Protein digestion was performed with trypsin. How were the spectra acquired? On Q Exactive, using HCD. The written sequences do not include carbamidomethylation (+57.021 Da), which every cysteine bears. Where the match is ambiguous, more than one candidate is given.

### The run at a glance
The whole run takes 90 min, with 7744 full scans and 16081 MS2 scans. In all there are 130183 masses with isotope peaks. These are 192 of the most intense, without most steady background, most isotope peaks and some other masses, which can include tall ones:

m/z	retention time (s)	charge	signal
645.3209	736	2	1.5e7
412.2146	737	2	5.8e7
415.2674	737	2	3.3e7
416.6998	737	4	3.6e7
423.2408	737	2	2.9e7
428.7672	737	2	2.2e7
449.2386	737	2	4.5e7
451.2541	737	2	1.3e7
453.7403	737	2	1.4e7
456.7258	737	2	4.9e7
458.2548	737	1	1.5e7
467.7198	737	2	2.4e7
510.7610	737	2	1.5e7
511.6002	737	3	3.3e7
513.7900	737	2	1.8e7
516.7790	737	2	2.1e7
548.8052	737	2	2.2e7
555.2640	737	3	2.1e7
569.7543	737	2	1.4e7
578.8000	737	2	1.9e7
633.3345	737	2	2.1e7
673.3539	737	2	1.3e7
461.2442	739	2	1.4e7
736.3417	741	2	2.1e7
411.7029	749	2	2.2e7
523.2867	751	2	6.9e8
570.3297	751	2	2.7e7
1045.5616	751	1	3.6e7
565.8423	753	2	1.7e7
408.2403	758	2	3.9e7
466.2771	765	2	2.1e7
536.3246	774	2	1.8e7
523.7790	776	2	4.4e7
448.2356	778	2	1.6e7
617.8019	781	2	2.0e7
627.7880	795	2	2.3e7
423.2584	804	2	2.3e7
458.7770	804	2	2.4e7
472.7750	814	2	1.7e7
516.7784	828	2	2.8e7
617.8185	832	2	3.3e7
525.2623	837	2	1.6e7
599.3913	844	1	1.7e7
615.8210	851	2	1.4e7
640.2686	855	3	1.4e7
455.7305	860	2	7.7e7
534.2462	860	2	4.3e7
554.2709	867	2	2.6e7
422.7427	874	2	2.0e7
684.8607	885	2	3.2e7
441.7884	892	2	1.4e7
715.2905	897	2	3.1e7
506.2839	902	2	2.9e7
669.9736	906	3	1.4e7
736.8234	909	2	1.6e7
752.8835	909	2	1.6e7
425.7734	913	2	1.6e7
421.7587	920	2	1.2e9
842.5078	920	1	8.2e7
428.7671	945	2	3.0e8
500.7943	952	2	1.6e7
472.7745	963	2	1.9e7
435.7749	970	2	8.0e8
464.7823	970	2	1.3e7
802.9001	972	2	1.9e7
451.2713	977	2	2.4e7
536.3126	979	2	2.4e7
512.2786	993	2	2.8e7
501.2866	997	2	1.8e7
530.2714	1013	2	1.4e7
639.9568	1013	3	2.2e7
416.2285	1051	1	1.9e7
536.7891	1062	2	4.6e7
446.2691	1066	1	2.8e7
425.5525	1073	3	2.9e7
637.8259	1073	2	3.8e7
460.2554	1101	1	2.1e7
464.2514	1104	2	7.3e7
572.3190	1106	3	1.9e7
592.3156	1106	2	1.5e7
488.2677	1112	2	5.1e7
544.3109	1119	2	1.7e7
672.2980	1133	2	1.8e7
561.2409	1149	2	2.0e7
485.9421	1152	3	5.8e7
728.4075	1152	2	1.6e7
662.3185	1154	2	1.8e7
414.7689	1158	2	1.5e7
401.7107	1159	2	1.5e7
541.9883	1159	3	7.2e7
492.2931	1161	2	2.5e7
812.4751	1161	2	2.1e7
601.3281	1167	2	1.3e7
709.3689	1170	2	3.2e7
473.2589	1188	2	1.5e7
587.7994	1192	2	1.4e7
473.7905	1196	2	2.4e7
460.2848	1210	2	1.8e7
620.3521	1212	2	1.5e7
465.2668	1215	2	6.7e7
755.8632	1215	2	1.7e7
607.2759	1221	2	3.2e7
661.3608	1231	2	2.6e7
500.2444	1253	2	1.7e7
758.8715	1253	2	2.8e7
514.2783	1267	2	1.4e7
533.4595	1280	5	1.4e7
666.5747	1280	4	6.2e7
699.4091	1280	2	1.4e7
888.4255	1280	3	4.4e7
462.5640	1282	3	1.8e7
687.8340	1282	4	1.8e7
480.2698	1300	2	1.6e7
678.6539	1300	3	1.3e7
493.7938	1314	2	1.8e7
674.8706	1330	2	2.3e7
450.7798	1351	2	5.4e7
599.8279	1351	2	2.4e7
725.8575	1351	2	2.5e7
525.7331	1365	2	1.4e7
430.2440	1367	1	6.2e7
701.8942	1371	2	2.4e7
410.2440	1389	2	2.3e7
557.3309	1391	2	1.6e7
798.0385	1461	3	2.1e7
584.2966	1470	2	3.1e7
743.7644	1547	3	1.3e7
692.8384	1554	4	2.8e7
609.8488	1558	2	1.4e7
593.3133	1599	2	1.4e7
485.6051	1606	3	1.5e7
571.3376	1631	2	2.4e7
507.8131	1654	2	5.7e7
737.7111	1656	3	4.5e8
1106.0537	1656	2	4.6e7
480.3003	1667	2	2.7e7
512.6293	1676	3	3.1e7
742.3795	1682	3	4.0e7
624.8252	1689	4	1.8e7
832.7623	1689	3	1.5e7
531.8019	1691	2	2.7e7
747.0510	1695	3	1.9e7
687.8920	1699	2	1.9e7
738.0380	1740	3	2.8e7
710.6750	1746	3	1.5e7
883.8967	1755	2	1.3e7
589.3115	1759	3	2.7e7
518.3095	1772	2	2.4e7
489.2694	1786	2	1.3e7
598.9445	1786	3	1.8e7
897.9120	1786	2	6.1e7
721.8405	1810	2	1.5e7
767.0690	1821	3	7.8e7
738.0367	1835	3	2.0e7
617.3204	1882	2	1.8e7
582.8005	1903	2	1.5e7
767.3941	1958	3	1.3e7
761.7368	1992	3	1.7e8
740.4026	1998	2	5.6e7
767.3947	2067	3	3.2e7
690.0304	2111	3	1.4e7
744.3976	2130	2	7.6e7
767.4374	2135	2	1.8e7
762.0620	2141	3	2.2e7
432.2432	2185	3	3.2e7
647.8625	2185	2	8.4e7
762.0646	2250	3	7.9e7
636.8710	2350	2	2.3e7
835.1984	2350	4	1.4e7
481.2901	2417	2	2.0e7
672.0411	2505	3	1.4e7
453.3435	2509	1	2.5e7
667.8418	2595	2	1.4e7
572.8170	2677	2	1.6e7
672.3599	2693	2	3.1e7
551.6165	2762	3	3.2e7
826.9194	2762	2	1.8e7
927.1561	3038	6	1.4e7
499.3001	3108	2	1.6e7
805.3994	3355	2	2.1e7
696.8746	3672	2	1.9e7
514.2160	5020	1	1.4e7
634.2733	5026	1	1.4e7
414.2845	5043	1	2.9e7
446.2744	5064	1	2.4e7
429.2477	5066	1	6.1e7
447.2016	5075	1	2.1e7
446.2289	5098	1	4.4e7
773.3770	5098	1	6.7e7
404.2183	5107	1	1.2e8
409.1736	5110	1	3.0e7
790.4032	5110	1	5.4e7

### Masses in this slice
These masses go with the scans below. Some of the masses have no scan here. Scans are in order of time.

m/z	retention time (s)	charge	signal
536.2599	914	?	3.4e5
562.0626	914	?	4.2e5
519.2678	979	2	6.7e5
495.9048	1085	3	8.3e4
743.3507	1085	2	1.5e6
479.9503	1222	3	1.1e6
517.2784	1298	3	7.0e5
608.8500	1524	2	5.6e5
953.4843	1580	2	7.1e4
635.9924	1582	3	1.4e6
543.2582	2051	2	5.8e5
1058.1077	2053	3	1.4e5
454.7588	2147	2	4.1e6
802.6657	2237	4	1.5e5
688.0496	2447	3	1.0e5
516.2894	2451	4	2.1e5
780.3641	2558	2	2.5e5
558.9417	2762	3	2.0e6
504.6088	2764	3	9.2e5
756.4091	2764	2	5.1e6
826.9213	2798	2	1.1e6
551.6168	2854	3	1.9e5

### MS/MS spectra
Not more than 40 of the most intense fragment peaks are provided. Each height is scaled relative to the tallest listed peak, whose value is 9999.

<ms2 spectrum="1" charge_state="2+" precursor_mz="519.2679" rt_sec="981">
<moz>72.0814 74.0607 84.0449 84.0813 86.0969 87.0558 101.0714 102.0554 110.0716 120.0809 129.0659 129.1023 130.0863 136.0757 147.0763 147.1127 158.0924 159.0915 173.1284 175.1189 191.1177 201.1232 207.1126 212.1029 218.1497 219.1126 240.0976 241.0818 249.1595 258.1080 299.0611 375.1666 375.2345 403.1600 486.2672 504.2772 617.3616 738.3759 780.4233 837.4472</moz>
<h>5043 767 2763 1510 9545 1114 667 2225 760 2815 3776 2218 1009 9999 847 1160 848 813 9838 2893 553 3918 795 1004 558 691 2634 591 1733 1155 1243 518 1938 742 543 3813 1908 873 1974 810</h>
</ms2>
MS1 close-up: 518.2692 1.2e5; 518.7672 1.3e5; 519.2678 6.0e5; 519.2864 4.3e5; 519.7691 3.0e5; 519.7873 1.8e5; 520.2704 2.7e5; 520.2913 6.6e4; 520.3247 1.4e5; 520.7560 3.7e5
Fragment matches:
136.0757	Imm-Y
173.1284	internal-SI-CO
86.0969	Imm-L/I
201.1232	internal-SI
504.2772	y4
175.1189	y1
84.0449	Imm-E-H2O
240.0976	b2-H2O
102.0554	Imm-E
780.4233	y6
375.2345	y3
617.3616	y5
258.1080	b2
158.0924	y1-NH3
403.1600	b3-H2O
101.0714	a1
241.0818	b2-NH3
486.2672	y4-H2O
Proposed peptides:
  QEYLESIR [confident, 99%]

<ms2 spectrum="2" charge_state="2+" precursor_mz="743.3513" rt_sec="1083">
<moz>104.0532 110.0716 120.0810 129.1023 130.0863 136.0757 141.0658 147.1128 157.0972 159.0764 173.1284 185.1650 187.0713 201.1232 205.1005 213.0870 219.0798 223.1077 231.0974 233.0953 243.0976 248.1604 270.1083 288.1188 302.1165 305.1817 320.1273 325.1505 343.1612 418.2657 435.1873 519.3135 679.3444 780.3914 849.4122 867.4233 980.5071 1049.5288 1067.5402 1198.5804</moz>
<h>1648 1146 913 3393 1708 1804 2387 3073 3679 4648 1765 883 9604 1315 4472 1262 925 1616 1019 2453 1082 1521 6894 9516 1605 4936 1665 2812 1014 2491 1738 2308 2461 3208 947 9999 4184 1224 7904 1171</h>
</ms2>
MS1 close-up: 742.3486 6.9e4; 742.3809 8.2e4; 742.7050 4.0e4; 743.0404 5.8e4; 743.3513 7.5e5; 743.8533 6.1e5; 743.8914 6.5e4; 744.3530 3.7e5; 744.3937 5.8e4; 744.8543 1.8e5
Fragment matches:
867.4233	y8
187.0713	b2
288.1188	b3
1067.5402	y10
270.1083	b3-H2O
305.1817	y3
159.0764	a2
205.1005	internal-TM-CO
980.5071	y9
129.1023	y1-H2O
780.3914	y7
147.1128	y1
418.2657	y4
679.3444	y6
233.0953	internal-TM
519.3135	y5
173.1284	internal-SL-CO
130.0863	y1-NH3
320.1273	internal-TMS
104.0532	Imm-M
302.1165	internal-TMS-H2O
248.1604	y2
201.1232	internal-SL
213.0870	internal-ET-H2O
1049.5288	y10-H2O
1198.5804	y11
231.0974	internal-ET
849.4122	y8-H2O
219.0798	internal-MS
Proposed peptides:
  GETMSLSTCTLGTK [confident, 99%]

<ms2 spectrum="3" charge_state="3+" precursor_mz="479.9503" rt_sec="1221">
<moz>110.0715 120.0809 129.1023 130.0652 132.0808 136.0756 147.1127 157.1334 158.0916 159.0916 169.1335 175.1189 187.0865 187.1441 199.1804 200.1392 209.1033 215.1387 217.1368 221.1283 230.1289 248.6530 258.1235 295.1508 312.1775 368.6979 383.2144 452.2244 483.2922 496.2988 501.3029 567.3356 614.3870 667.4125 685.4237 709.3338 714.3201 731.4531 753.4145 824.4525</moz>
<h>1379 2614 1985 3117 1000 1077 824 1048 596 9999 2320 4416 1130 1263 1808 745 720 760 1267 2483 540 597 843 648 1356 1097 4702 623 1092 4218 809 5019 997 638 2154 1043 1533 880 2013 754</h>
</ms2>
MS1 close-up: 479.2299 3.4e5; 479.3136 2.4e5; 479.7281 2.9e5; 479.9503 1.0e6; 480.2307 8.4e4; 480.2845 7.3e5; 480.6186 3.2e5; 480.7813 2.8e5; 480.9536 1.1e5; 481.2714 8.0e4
Fragment matches:
159.0916	Imm-W
567.3356	y5
383.2144	y3
175.1189	y1
496.2988	y4
685.4237	b7
753.4145	y6
110.0715	Imm-H
312.1775	y2
187.1441	internal-TL-CO
368.6979	y6-NH3^2
483.2922	b5-H2O
614.3870	b6
258.1235	internal-AW
501.3029	b5
215.1387	internal-TL
824.4525	y7
209.1033	internal-AH
295.1508	y2-NH3
667.4125	b7-H2O
248.6530	y4^2
158.0916	y1-NH3
230.1289	internal-AW-CO
Proposed peptides:
  KGTLTLAWAIAHR [confident, 99%]

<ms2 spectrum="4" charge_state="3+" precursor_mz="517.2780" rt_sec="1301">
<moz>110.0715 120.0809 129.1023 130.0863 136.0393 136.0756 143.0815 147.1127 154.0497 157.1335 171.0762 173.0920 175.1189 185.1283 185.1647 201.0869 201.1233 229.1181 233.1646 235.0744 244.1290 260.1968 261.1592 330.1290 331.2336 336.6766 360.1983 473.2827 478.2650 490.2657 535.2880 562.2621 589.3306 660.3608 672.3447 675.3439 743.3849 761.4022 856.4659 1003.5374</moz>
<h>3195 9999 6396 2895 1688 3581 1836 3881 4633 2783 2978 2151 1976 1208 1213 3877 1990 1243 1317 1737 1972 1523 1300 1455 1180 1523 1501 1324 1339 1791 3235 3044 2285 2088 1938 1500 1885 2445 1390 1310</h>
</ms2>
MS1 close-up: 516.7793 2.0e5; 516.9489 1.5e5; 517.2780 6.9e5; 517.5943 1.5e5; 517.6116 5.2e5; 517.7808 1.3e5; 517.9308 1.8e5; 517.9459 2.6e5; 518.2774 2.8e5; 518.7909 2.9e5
Fragment matches:
120.0809	Imm-F
129.1023	y1-H2O
147.1127	y1
130.0863	y1-NH3
761.4022	y7
589.3306	b5
244.1290	b2
490.2657	b4
260.1968	y2
330.1290	internal-AEE
331.2336	y3
Proposed peptides:
  KDFVVAETAEEALK [confident, 99%]

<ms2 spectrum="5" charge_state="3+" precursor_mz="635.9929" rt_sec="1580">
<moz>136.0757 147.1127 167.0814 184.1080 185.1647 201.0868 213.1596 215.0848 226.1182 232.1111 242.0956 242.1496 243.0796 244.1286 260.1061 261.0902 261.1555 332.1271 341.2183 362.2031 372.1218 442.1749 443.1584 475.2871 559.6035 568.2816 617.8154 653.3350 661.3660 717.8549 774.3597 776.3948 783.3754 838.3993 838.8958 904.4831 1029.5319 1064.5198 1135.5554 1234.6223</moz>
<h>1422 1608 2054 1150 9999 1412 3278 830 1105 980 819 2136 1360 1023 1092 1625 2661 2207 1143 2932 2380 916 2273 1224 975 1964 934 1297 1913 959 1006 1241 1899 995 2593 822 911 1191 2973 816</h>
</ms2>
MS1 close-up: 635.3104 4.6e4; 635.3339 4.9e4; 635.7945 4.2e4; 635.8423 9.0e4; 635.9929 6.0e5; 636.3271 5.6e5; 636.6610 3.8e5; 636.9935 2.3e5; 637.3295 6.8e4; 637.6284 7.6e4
Fragment matches:
185.1647	a2
213.1596	b2
1135.5554	y9
362.2031	y3
261.1555	y2
838.8958	y14-NH3^2
332.1271	internal-MEA
242.1496	internal-LQ
568.2816	y9^2
661.3660	y5
783.3754	y13^2
261.0902	internal-ME
147.1127	y1
201.0868	internal-EA
243.0796	internal-ME-H2O
653.3350	y11^2
776.3948	y6
475.2871	y4
1064.5198	y8
341.2183	b3
260.1061	internal-QM
244.1286	y2-NH3
838.3993	y14-H2O^2
232.1111	internal-QM-CO
717.8549	y12^2
617.8154	y10^2
904.4831	y7
1234.6223	y10
Proposed peptides:
  VLQMEAVACKDWLTNK [confident, 99%]

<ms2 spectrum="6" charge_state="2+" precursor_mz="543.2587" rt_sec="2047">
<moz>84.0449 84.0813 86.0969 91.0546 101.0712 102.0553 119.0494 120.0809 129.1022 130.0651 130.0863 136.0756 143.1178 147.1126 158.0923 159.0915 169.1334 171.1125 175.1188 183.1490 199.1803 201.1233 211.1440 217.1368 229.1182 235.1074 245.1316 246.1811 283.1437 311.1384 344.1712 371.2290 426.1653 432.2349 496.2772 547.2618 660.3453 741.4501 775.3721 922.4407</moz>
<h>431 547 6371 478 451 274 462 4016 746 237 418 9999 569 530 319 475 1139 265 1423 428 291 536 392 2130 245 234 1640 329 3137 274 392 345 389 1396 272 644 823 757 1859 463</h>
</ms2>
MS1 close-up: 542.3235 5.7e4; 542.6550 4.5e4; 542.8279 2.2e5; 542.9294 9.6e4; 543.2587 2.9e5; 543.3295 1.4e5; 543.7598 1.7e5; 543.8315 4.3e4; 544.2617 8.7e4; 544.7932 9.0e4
Fragment matches:
136.0756	Imm-Y
86.0969	Imm-L/I
120.0809	Imm-F
283.1437	a2
775.3721	y6
175.1188	y1
432.2349	y3
660.3453	y5
547.2618	y4
201.1233	internal-DI-CO
159.0915	Imm-W
922.4407	y7
344.1712	y2-NH3
426.1653	b3
158.0923	y1-NH3
311.1384	b2
229.1182	internal-DI
Proposed peptides:
  YFDIDAWR [confident, 99%]

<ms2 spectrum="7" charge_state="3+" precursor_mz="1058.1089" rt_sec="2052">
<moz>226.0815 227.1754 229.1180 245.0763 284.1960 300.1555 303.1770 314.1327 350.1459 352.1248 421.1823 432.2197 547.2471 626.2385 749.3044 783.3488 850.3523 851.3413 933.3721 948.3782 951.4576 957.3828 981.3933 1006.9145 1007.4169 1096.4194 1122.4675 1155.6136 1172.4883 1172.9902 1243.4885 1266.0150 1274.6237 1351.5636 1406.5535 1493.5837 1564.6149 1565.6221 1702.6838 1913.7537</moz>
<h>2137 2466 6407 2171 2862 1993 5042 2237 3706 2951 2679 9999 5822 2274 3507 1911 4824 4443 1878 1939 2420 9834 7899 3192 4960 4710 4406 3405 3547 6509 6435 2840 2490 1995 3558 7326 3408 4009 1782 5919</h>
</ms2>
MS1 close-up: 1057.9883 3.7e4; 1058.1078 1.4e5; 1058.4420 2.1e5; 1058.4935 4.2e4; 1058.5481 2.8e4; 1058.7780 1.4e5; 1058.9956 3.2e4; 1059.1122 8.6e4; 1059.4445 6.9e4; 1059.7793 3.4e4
Fragment matches:
432.2197	y4
957.3828	y17^2
981.3933	y9
1493.5837	y13
1172.9902	y21^2 13C
1243.4885	y11
229.1180	b2
1913.7537	y17
547.2471	y5
303.1770	y3
1007.4169	y18^2 13C
850.3523	y8
1096.4194	y10
851.3413	y15^2
1565.6221	y14 13C
350.1459	internal-PDH
1406.5535	y12
1172.4883	y21^2
749.3044	y7
1564.6149	y14
1006.9145	y18^2
421.1823	internal-PDHA
626.2385	b6-NH3
245.0763	internal-DE
948.3782	y17-H2O^2
Proposed peptides:
  LDENGNWTTEVPDHASYFDMTSDDEGAR [confident, 99%]

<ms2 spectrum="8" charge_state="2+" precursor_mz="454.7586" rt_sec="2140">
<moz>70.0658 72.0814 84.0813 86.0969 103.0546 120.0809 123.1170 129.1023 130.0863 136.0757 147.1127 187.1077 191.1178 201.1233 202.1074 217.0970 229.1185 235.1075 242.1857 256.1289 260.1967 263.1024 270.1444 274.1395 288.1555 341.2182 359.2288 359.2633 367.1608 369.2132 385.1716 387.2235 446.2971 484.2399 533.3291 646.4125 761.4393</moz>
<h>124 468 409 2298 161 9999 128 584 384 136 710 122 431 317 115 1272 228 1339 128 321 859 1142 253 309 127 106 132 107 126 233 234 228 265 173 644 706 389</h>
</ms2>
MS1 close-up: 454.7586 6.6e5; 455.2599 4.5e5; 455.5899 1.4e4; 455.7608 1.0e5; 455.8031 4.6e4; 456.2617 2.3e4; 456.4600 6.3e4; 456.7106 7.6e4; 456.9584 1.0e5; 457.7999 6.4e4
Fragment matches:
120.0809	Imm-F
86.0969	Imm-L/I
235.1075	a2
263.1024	b2
260.1967	y2
147.1127	y1
646.4125	y6
533.3291	y5
129.1023	y1-H2O
72.0814	Imm-V
84.0813	Imm-K-NH3
761.4393	y7
130.0863	y1-NH3
256.1289	internal-SSV-H2O
201.1233	internal-LS
274.1395	internal-SSV
446.2971	y4
270.1444	internal-LSS-H2O
229.1185	internal-DL
387.2235	internal-LSSV
242.1857	y2-H2O
288.1555	internal-LSS
187.1077	internal-SV
359.2633	y3
Proposed peptides:
  FDLSSVLK [confident, 99%]

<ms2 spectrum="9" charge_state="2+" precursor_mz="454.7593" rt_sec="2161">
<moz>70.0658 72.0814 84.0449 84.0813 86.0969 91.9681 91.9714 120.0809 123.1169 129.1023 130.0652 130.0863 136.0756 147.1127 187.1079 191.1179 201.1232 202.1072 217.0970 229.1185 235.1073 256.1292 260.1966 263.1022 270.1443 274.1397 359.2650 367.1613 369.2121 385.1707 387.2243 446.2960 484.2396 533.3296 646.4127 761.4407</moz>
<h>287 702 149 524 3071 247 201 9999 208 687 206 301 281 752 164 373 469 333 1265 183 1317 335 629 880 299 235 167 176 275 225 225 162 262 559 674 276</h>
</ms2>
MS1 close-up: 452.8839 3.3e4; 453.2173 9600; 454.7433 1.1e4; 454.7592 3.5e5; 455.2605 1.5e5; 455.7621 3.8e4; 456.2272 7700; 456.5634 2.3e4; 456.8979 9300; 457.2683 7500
Same precursor as scan 8 and at about the same time. Recurring here: scan 8's b2, y1, y2, y3, y4, y5, y6 and y7.
Fragment matches:
120.0809	Imm-F
86.0969	Imm-L/I
235.1073	a2
263.1022	b2
147.1127	y1
72.0814	Imm-V
129.1023	y1-H2O
646.4127	y6
260.1966	y2
533.3296	y5
84.0813	Imm-K-NH3
201.1232	internal-LS
256.1292	internal-SSV-H2O
130.0863	y1-NH3
761.4407	y7
274.1397	internal-SSV
387.2243	internal-LSSV
229.1185	internal-DL
359.2650	y3
187.1079	internal-SV
446.2960	y4
Proposed peptides:
  FDLSSVLK [confident, 99%]

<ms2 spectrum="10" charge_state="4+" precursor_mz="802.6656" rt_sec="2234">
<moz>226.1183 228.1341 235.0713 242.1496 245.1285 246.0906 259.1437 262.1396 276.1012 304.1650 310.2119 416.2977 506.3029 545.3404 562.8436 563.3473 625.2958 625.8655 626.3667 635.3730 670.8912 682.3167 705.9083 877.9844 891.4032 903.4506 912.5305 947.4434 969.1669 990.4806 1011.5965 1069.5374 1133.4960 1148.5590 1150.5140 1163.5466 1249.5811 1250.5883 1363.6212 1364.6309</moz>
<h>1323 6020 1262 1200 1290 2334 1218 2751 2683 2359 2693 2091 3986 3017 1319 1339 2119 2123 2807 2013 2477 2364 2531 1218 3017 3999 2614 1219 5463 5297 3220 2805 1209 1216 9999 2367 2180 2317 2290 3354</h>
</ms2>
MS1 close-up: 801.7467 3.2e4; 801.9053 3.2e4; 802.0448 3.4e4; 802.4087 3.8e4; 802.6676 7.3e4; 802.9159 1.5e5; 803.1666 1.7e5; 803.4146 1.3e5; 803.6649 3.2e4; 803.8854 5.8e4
Fragment matches:
1150.5140	y9
990.4806	y8
903.4506	y7
1364.6309	y11 13C
545.3404	y4
310.2119	internal-PVL
705.9083	b13-NH3^2
682.3167	y11^2
304.1650	b3
1250.5883	y10 13C
1363.6212	y11
1249.5811	y10
625.2958	y10^2
416.2977	y3
947.4434	y17^2
1133.4960	y9-NH3
Proposed peptides:
  VGFPVLVRPSYVLSGAAMNVCSNEDELKR [probable, 90%]

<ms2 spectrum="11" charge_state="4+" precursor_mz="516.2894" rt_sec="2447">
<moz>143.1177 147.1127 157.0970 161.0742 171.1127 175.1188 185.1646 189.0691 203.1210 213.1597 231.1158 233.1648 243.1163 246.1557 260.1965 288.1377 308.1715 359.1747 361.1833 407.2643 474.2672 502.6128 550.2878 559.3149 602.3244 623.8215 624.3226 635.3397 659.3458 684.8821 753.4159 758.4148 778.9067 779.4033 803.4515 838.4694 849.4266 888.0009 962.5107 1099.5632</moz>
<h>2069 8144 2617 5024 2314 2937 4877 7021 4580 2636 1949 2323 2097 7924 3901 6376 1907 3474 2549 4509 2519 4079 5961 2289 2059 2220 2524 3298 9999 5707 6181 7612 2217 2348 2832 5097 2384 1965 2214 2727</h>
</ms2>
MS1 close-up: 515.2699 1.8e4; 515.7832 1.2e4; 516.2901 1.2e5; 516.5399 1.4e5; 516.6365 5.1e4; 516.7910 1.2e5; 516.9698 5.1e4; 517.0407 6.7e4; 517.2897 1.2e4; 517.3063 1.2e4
Fragment matches:
147.1127	y1
288.1377	b3
753.4159	y12^2
684.8821	y11^2
838.4694	y14^2
407.2643	y3
502.6128	y12^3
260.1965	y2
359.1747	internal-GMVA
157.0970	b2
559.3149	y14^3
888.0009	y15^2
308.1715	internal-AVH
Proposed peptides:
  VGMVAVHLFRPFSVDFLK [probable, 90%]

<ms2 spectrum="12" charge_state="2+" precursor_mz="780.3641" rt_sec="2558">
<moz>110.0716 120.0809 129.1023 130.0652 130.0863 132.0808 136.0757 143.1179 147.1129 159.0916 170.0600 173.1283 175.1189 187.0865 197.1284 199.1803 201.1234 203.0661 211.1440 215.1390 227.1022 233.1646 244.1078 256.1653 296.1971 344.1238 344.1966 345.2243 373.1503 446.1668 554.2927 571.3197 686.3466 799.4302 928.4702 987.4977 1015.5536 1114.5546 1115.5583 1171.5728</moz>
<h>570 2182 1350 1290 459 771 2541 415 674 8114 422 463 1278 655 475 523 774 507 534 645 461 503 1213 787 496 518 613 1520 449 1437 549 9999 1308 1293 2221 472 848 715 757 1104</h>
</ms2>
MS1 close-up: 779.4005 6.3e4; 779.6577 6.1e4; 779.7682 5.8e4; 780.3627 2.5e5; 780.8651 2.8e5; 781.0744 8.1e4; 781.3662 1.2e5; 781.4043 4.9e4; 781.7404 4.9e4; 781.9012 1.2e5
Fragment matches:
571.3197	y5
159.0916	Imm-W
928.4702	y8
345.2243	y3
446.1668	b4
686.3466	y6
799.4302	y7
175.1189	y1
244.1078	internal-WG
1171.5728	y10
1115.5583	y9 13C
1114.5546	y9
554.2927	y5-NH3
203.0661	b2
227.1022	internal-PE
373.1503	internal-GWE
Proposed peptides:
  SDWGWEIDPEGLR [confident, 99%]

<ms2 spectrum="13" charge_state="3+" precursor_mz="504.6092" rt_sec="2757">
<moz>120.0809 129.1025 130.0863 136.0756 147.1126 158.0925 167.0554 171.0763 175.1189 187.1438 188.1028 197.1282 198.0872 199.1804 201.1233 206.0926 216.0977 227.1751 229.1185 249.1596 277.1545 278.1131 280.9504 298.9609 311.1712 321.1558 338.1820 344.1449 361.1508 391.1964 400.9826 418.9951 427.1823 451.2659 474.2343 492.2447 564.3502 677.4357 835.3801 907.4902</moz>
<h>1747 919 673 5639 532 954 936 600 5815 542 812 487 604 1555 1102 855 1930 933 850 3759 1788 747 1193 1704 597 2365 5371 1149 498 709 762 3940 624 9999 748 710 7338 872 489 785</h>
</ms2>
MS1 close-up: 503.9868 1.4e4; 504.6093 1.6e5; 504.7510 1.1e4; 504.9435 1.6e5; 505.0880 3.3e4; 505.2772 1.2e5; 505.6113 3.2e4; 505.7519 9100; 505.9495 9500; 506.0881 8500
Fragment matches:
451.2659	y3
564.3502	y4
175.1189	y1
136.0756	Imm-Y
338.1820	y2
249.1596	a2
321.1558	y2-NH3
216.0977	internal-NT
277.1545	b2
199.1804	internal-LL-CO
344.1449	internal-LDD
201.1233	internal-LD-CO
158.0925	y1-NH3
227.1751	internal-LL
677.4357	y5
229.1185	internal-LD
188.1028	internal-NT-CO
907.4902	y7
474.2343	b4-H2O
278.1131	internal-YN
492.2447	b4
391.1964	b3
198.0872	internal-NT-H2O
835.3801	b7
Proposed peptides:
  LYNTLDDLLLYR [confident, 99%]

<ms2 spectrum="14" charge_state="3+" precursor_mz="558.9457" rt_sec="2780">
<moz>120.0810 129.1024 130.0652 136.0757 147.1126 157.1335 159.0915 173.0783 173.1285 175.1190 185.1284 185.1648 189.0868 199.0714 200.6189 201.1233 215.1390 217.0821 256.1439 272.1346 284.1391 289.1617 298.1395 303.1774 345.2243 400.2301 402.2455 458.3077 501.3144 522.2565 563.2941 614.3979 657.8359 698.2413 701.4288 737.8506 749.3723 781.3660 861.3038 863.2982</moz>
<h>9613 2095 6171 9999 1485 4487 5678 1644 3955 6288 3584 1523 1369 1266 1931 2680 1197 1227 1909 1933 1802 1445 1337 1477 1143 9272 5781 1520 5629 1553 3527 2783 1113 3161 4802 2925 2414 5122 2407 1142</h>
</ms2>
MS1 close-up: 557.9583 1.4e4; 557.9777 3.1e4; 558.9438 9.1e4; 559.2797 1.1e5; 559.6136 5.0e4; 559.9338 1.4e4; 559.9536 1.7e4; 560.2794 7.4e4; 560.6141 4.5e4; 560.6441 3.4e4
Fragment matches:
136.0757	Imm-Y
175.1190	y1
402.2455	y3
501.3144	y4
781.3660	y13^2
701.4288	y6
173.1285	a2
698.2413	b6
737.8506	y12^2
614.3979	y5
201.1233	b2
861.3038	b7
272.1346	y2-NH3
289.1617	y2
657.8359	y11^2
Proposed peptides:
  LSCAEDYLSLVLNR plus a sodium ion in place of a proton (+21.982 Da), site not determined [probable, 90%]

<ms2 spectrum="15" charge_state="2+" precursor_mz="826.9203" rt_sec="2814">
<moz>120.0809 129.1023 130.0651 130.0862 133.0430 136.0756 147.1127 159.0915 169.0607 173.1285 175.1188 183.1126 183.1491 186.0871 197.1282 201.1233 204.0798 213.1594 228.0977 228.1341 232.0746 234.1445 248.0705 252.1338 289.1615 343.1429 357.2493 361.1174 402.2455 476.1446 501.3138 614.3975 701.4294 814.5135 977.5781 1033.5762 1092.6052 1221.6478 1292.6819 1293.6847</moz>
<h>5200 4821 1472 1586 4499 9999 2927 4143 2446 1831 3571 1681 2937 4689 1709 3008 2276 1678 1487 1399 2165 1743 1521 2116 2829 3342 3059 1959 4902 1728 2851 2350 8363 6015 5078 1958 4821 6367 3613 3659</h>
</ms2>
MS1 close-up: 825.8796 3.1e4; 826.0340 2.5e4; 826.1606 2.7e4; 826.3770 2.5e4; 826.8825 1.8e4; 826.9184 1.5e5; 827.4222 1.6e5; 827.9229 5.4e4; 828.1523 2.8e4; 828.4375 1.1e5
Relative to scan 14, this peptide measures about 21.99 Da lighter. Recurring here: scan 14's b2, y1, y2, y3, y4, y5 and y6.
Fragment matches:
136.0756	Imm-Y
701.4294	y6
1221.6478	y10
814.5135	y7
977.5781	y8
402.2455	y3
1092.6052	y9
133.0430	Imm-C(cam)
1293.6847	y11 13C
1292.6819	y11
175.1188	y1
343.1429	b3-H2O
201.1233	b2
501.3138	y4
289.1615	y2
614.3975	y5
204.0798	internal-CA-CO
232.0746	internal-CA
361.1174	internal-CAE
173.1285	a2
476.1446	internal-CAED
183.1126	b2-H2O
213.1594	internal-LV
248.0705	internal-SC
228.1341	internal-LN
Proposed peptides:
  LSCAEDYLSLVLNR [confident, 99%]

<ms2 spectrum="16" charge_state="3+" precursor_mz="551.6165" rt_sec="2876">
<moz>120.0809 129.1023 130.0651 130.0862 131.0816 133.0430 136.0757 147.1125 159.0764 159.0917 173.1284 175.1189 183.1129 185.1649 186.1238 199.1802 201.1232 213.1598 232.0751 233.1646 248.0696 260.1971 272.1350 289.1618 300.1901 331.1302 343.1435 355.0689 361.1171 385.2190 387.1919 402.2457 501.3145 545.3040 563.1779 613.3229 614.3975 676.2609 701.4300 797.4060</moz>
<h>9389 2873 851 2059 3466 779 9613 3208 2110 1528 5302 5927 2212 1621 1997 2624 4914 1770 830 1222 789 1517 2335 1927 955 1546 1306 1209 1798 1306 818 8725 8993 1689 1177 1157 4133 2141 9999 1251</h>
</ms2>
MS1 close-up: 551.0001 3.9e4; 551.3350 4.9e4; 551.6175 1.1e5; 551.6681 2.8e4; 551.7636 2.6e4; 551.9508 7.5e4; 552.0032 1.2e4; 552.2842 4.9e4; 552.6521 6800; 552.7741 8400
The same neutral mass as scan 15, in a different charge state. Recurring here: scan 15's b2, y1, y2, y3, y4, y5 and y6.
Fragment matches:
701.4300	y6
136.0757	Imm-Y
501.3145	y4
402.2457	y3
175.1189	y1
173.1284	a2
201.1232	b2
614.3975	y5
272.1350	y2-NH3
183.1129	b2-H2O
676.2609	b6
289.1618	y2
361.1171	internal-CAE
213.1598	internal-LV
185.1649	internal-LV-CO
343.1435	b3-H2O
385.2190	y3-NH3
300.1901	internal-SLV
232.0751	internal-CA
248.0696	internal-SC
133.0430	Imm-C(cam)
Proposed peptides:
  LSCAEDYLSLVLNR [confident, 99%]

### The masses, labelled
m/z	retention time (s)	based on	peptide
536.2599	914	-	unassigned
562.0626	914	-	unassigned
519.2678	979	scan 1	QEYLESIR
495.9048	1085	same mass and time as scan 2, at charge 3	GETMSLSTCTLGTK
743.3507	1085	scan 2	GETMSLSTCTLGTK
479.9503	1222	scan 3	KGTLTLAWAIAHR
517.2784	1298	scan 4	KDFVVAETAEEALK
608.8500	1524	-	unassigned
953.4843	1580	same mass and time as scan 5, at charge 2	VLQMEAVACKDWLTNK
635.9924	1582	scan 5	VLQMEAVACKDWLTNK
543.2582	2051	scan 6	YFDIDAWR
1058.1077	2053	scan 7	LDENGNWTTEVPDHASYFDMTSDDEGAR
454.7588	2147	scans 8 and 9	FDLSSVLK
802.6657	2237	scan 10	VGFPVLVRPSYVLSGAAMNVCSNEDELKR
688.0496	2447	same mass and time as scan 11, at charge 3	VGMVAVHLFRPFSVDFLK
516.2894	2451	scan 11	VGMVAVHLFRPFSVDFLK
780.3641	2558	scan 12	SDWGWEIDPEGLR
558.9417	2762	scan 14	LSCAEDYLSLVLNR with a sodium ion in place of a proton (+21.982 Da); the site is not settled
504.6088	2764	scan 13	LYNTLDDLLLYR
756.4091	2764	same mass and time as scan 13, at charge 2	LYNTLDDLLLYR
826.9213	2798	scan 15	LSCAEDYLSLVLNR
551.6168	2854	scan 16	LSCAEDYLSLVLNR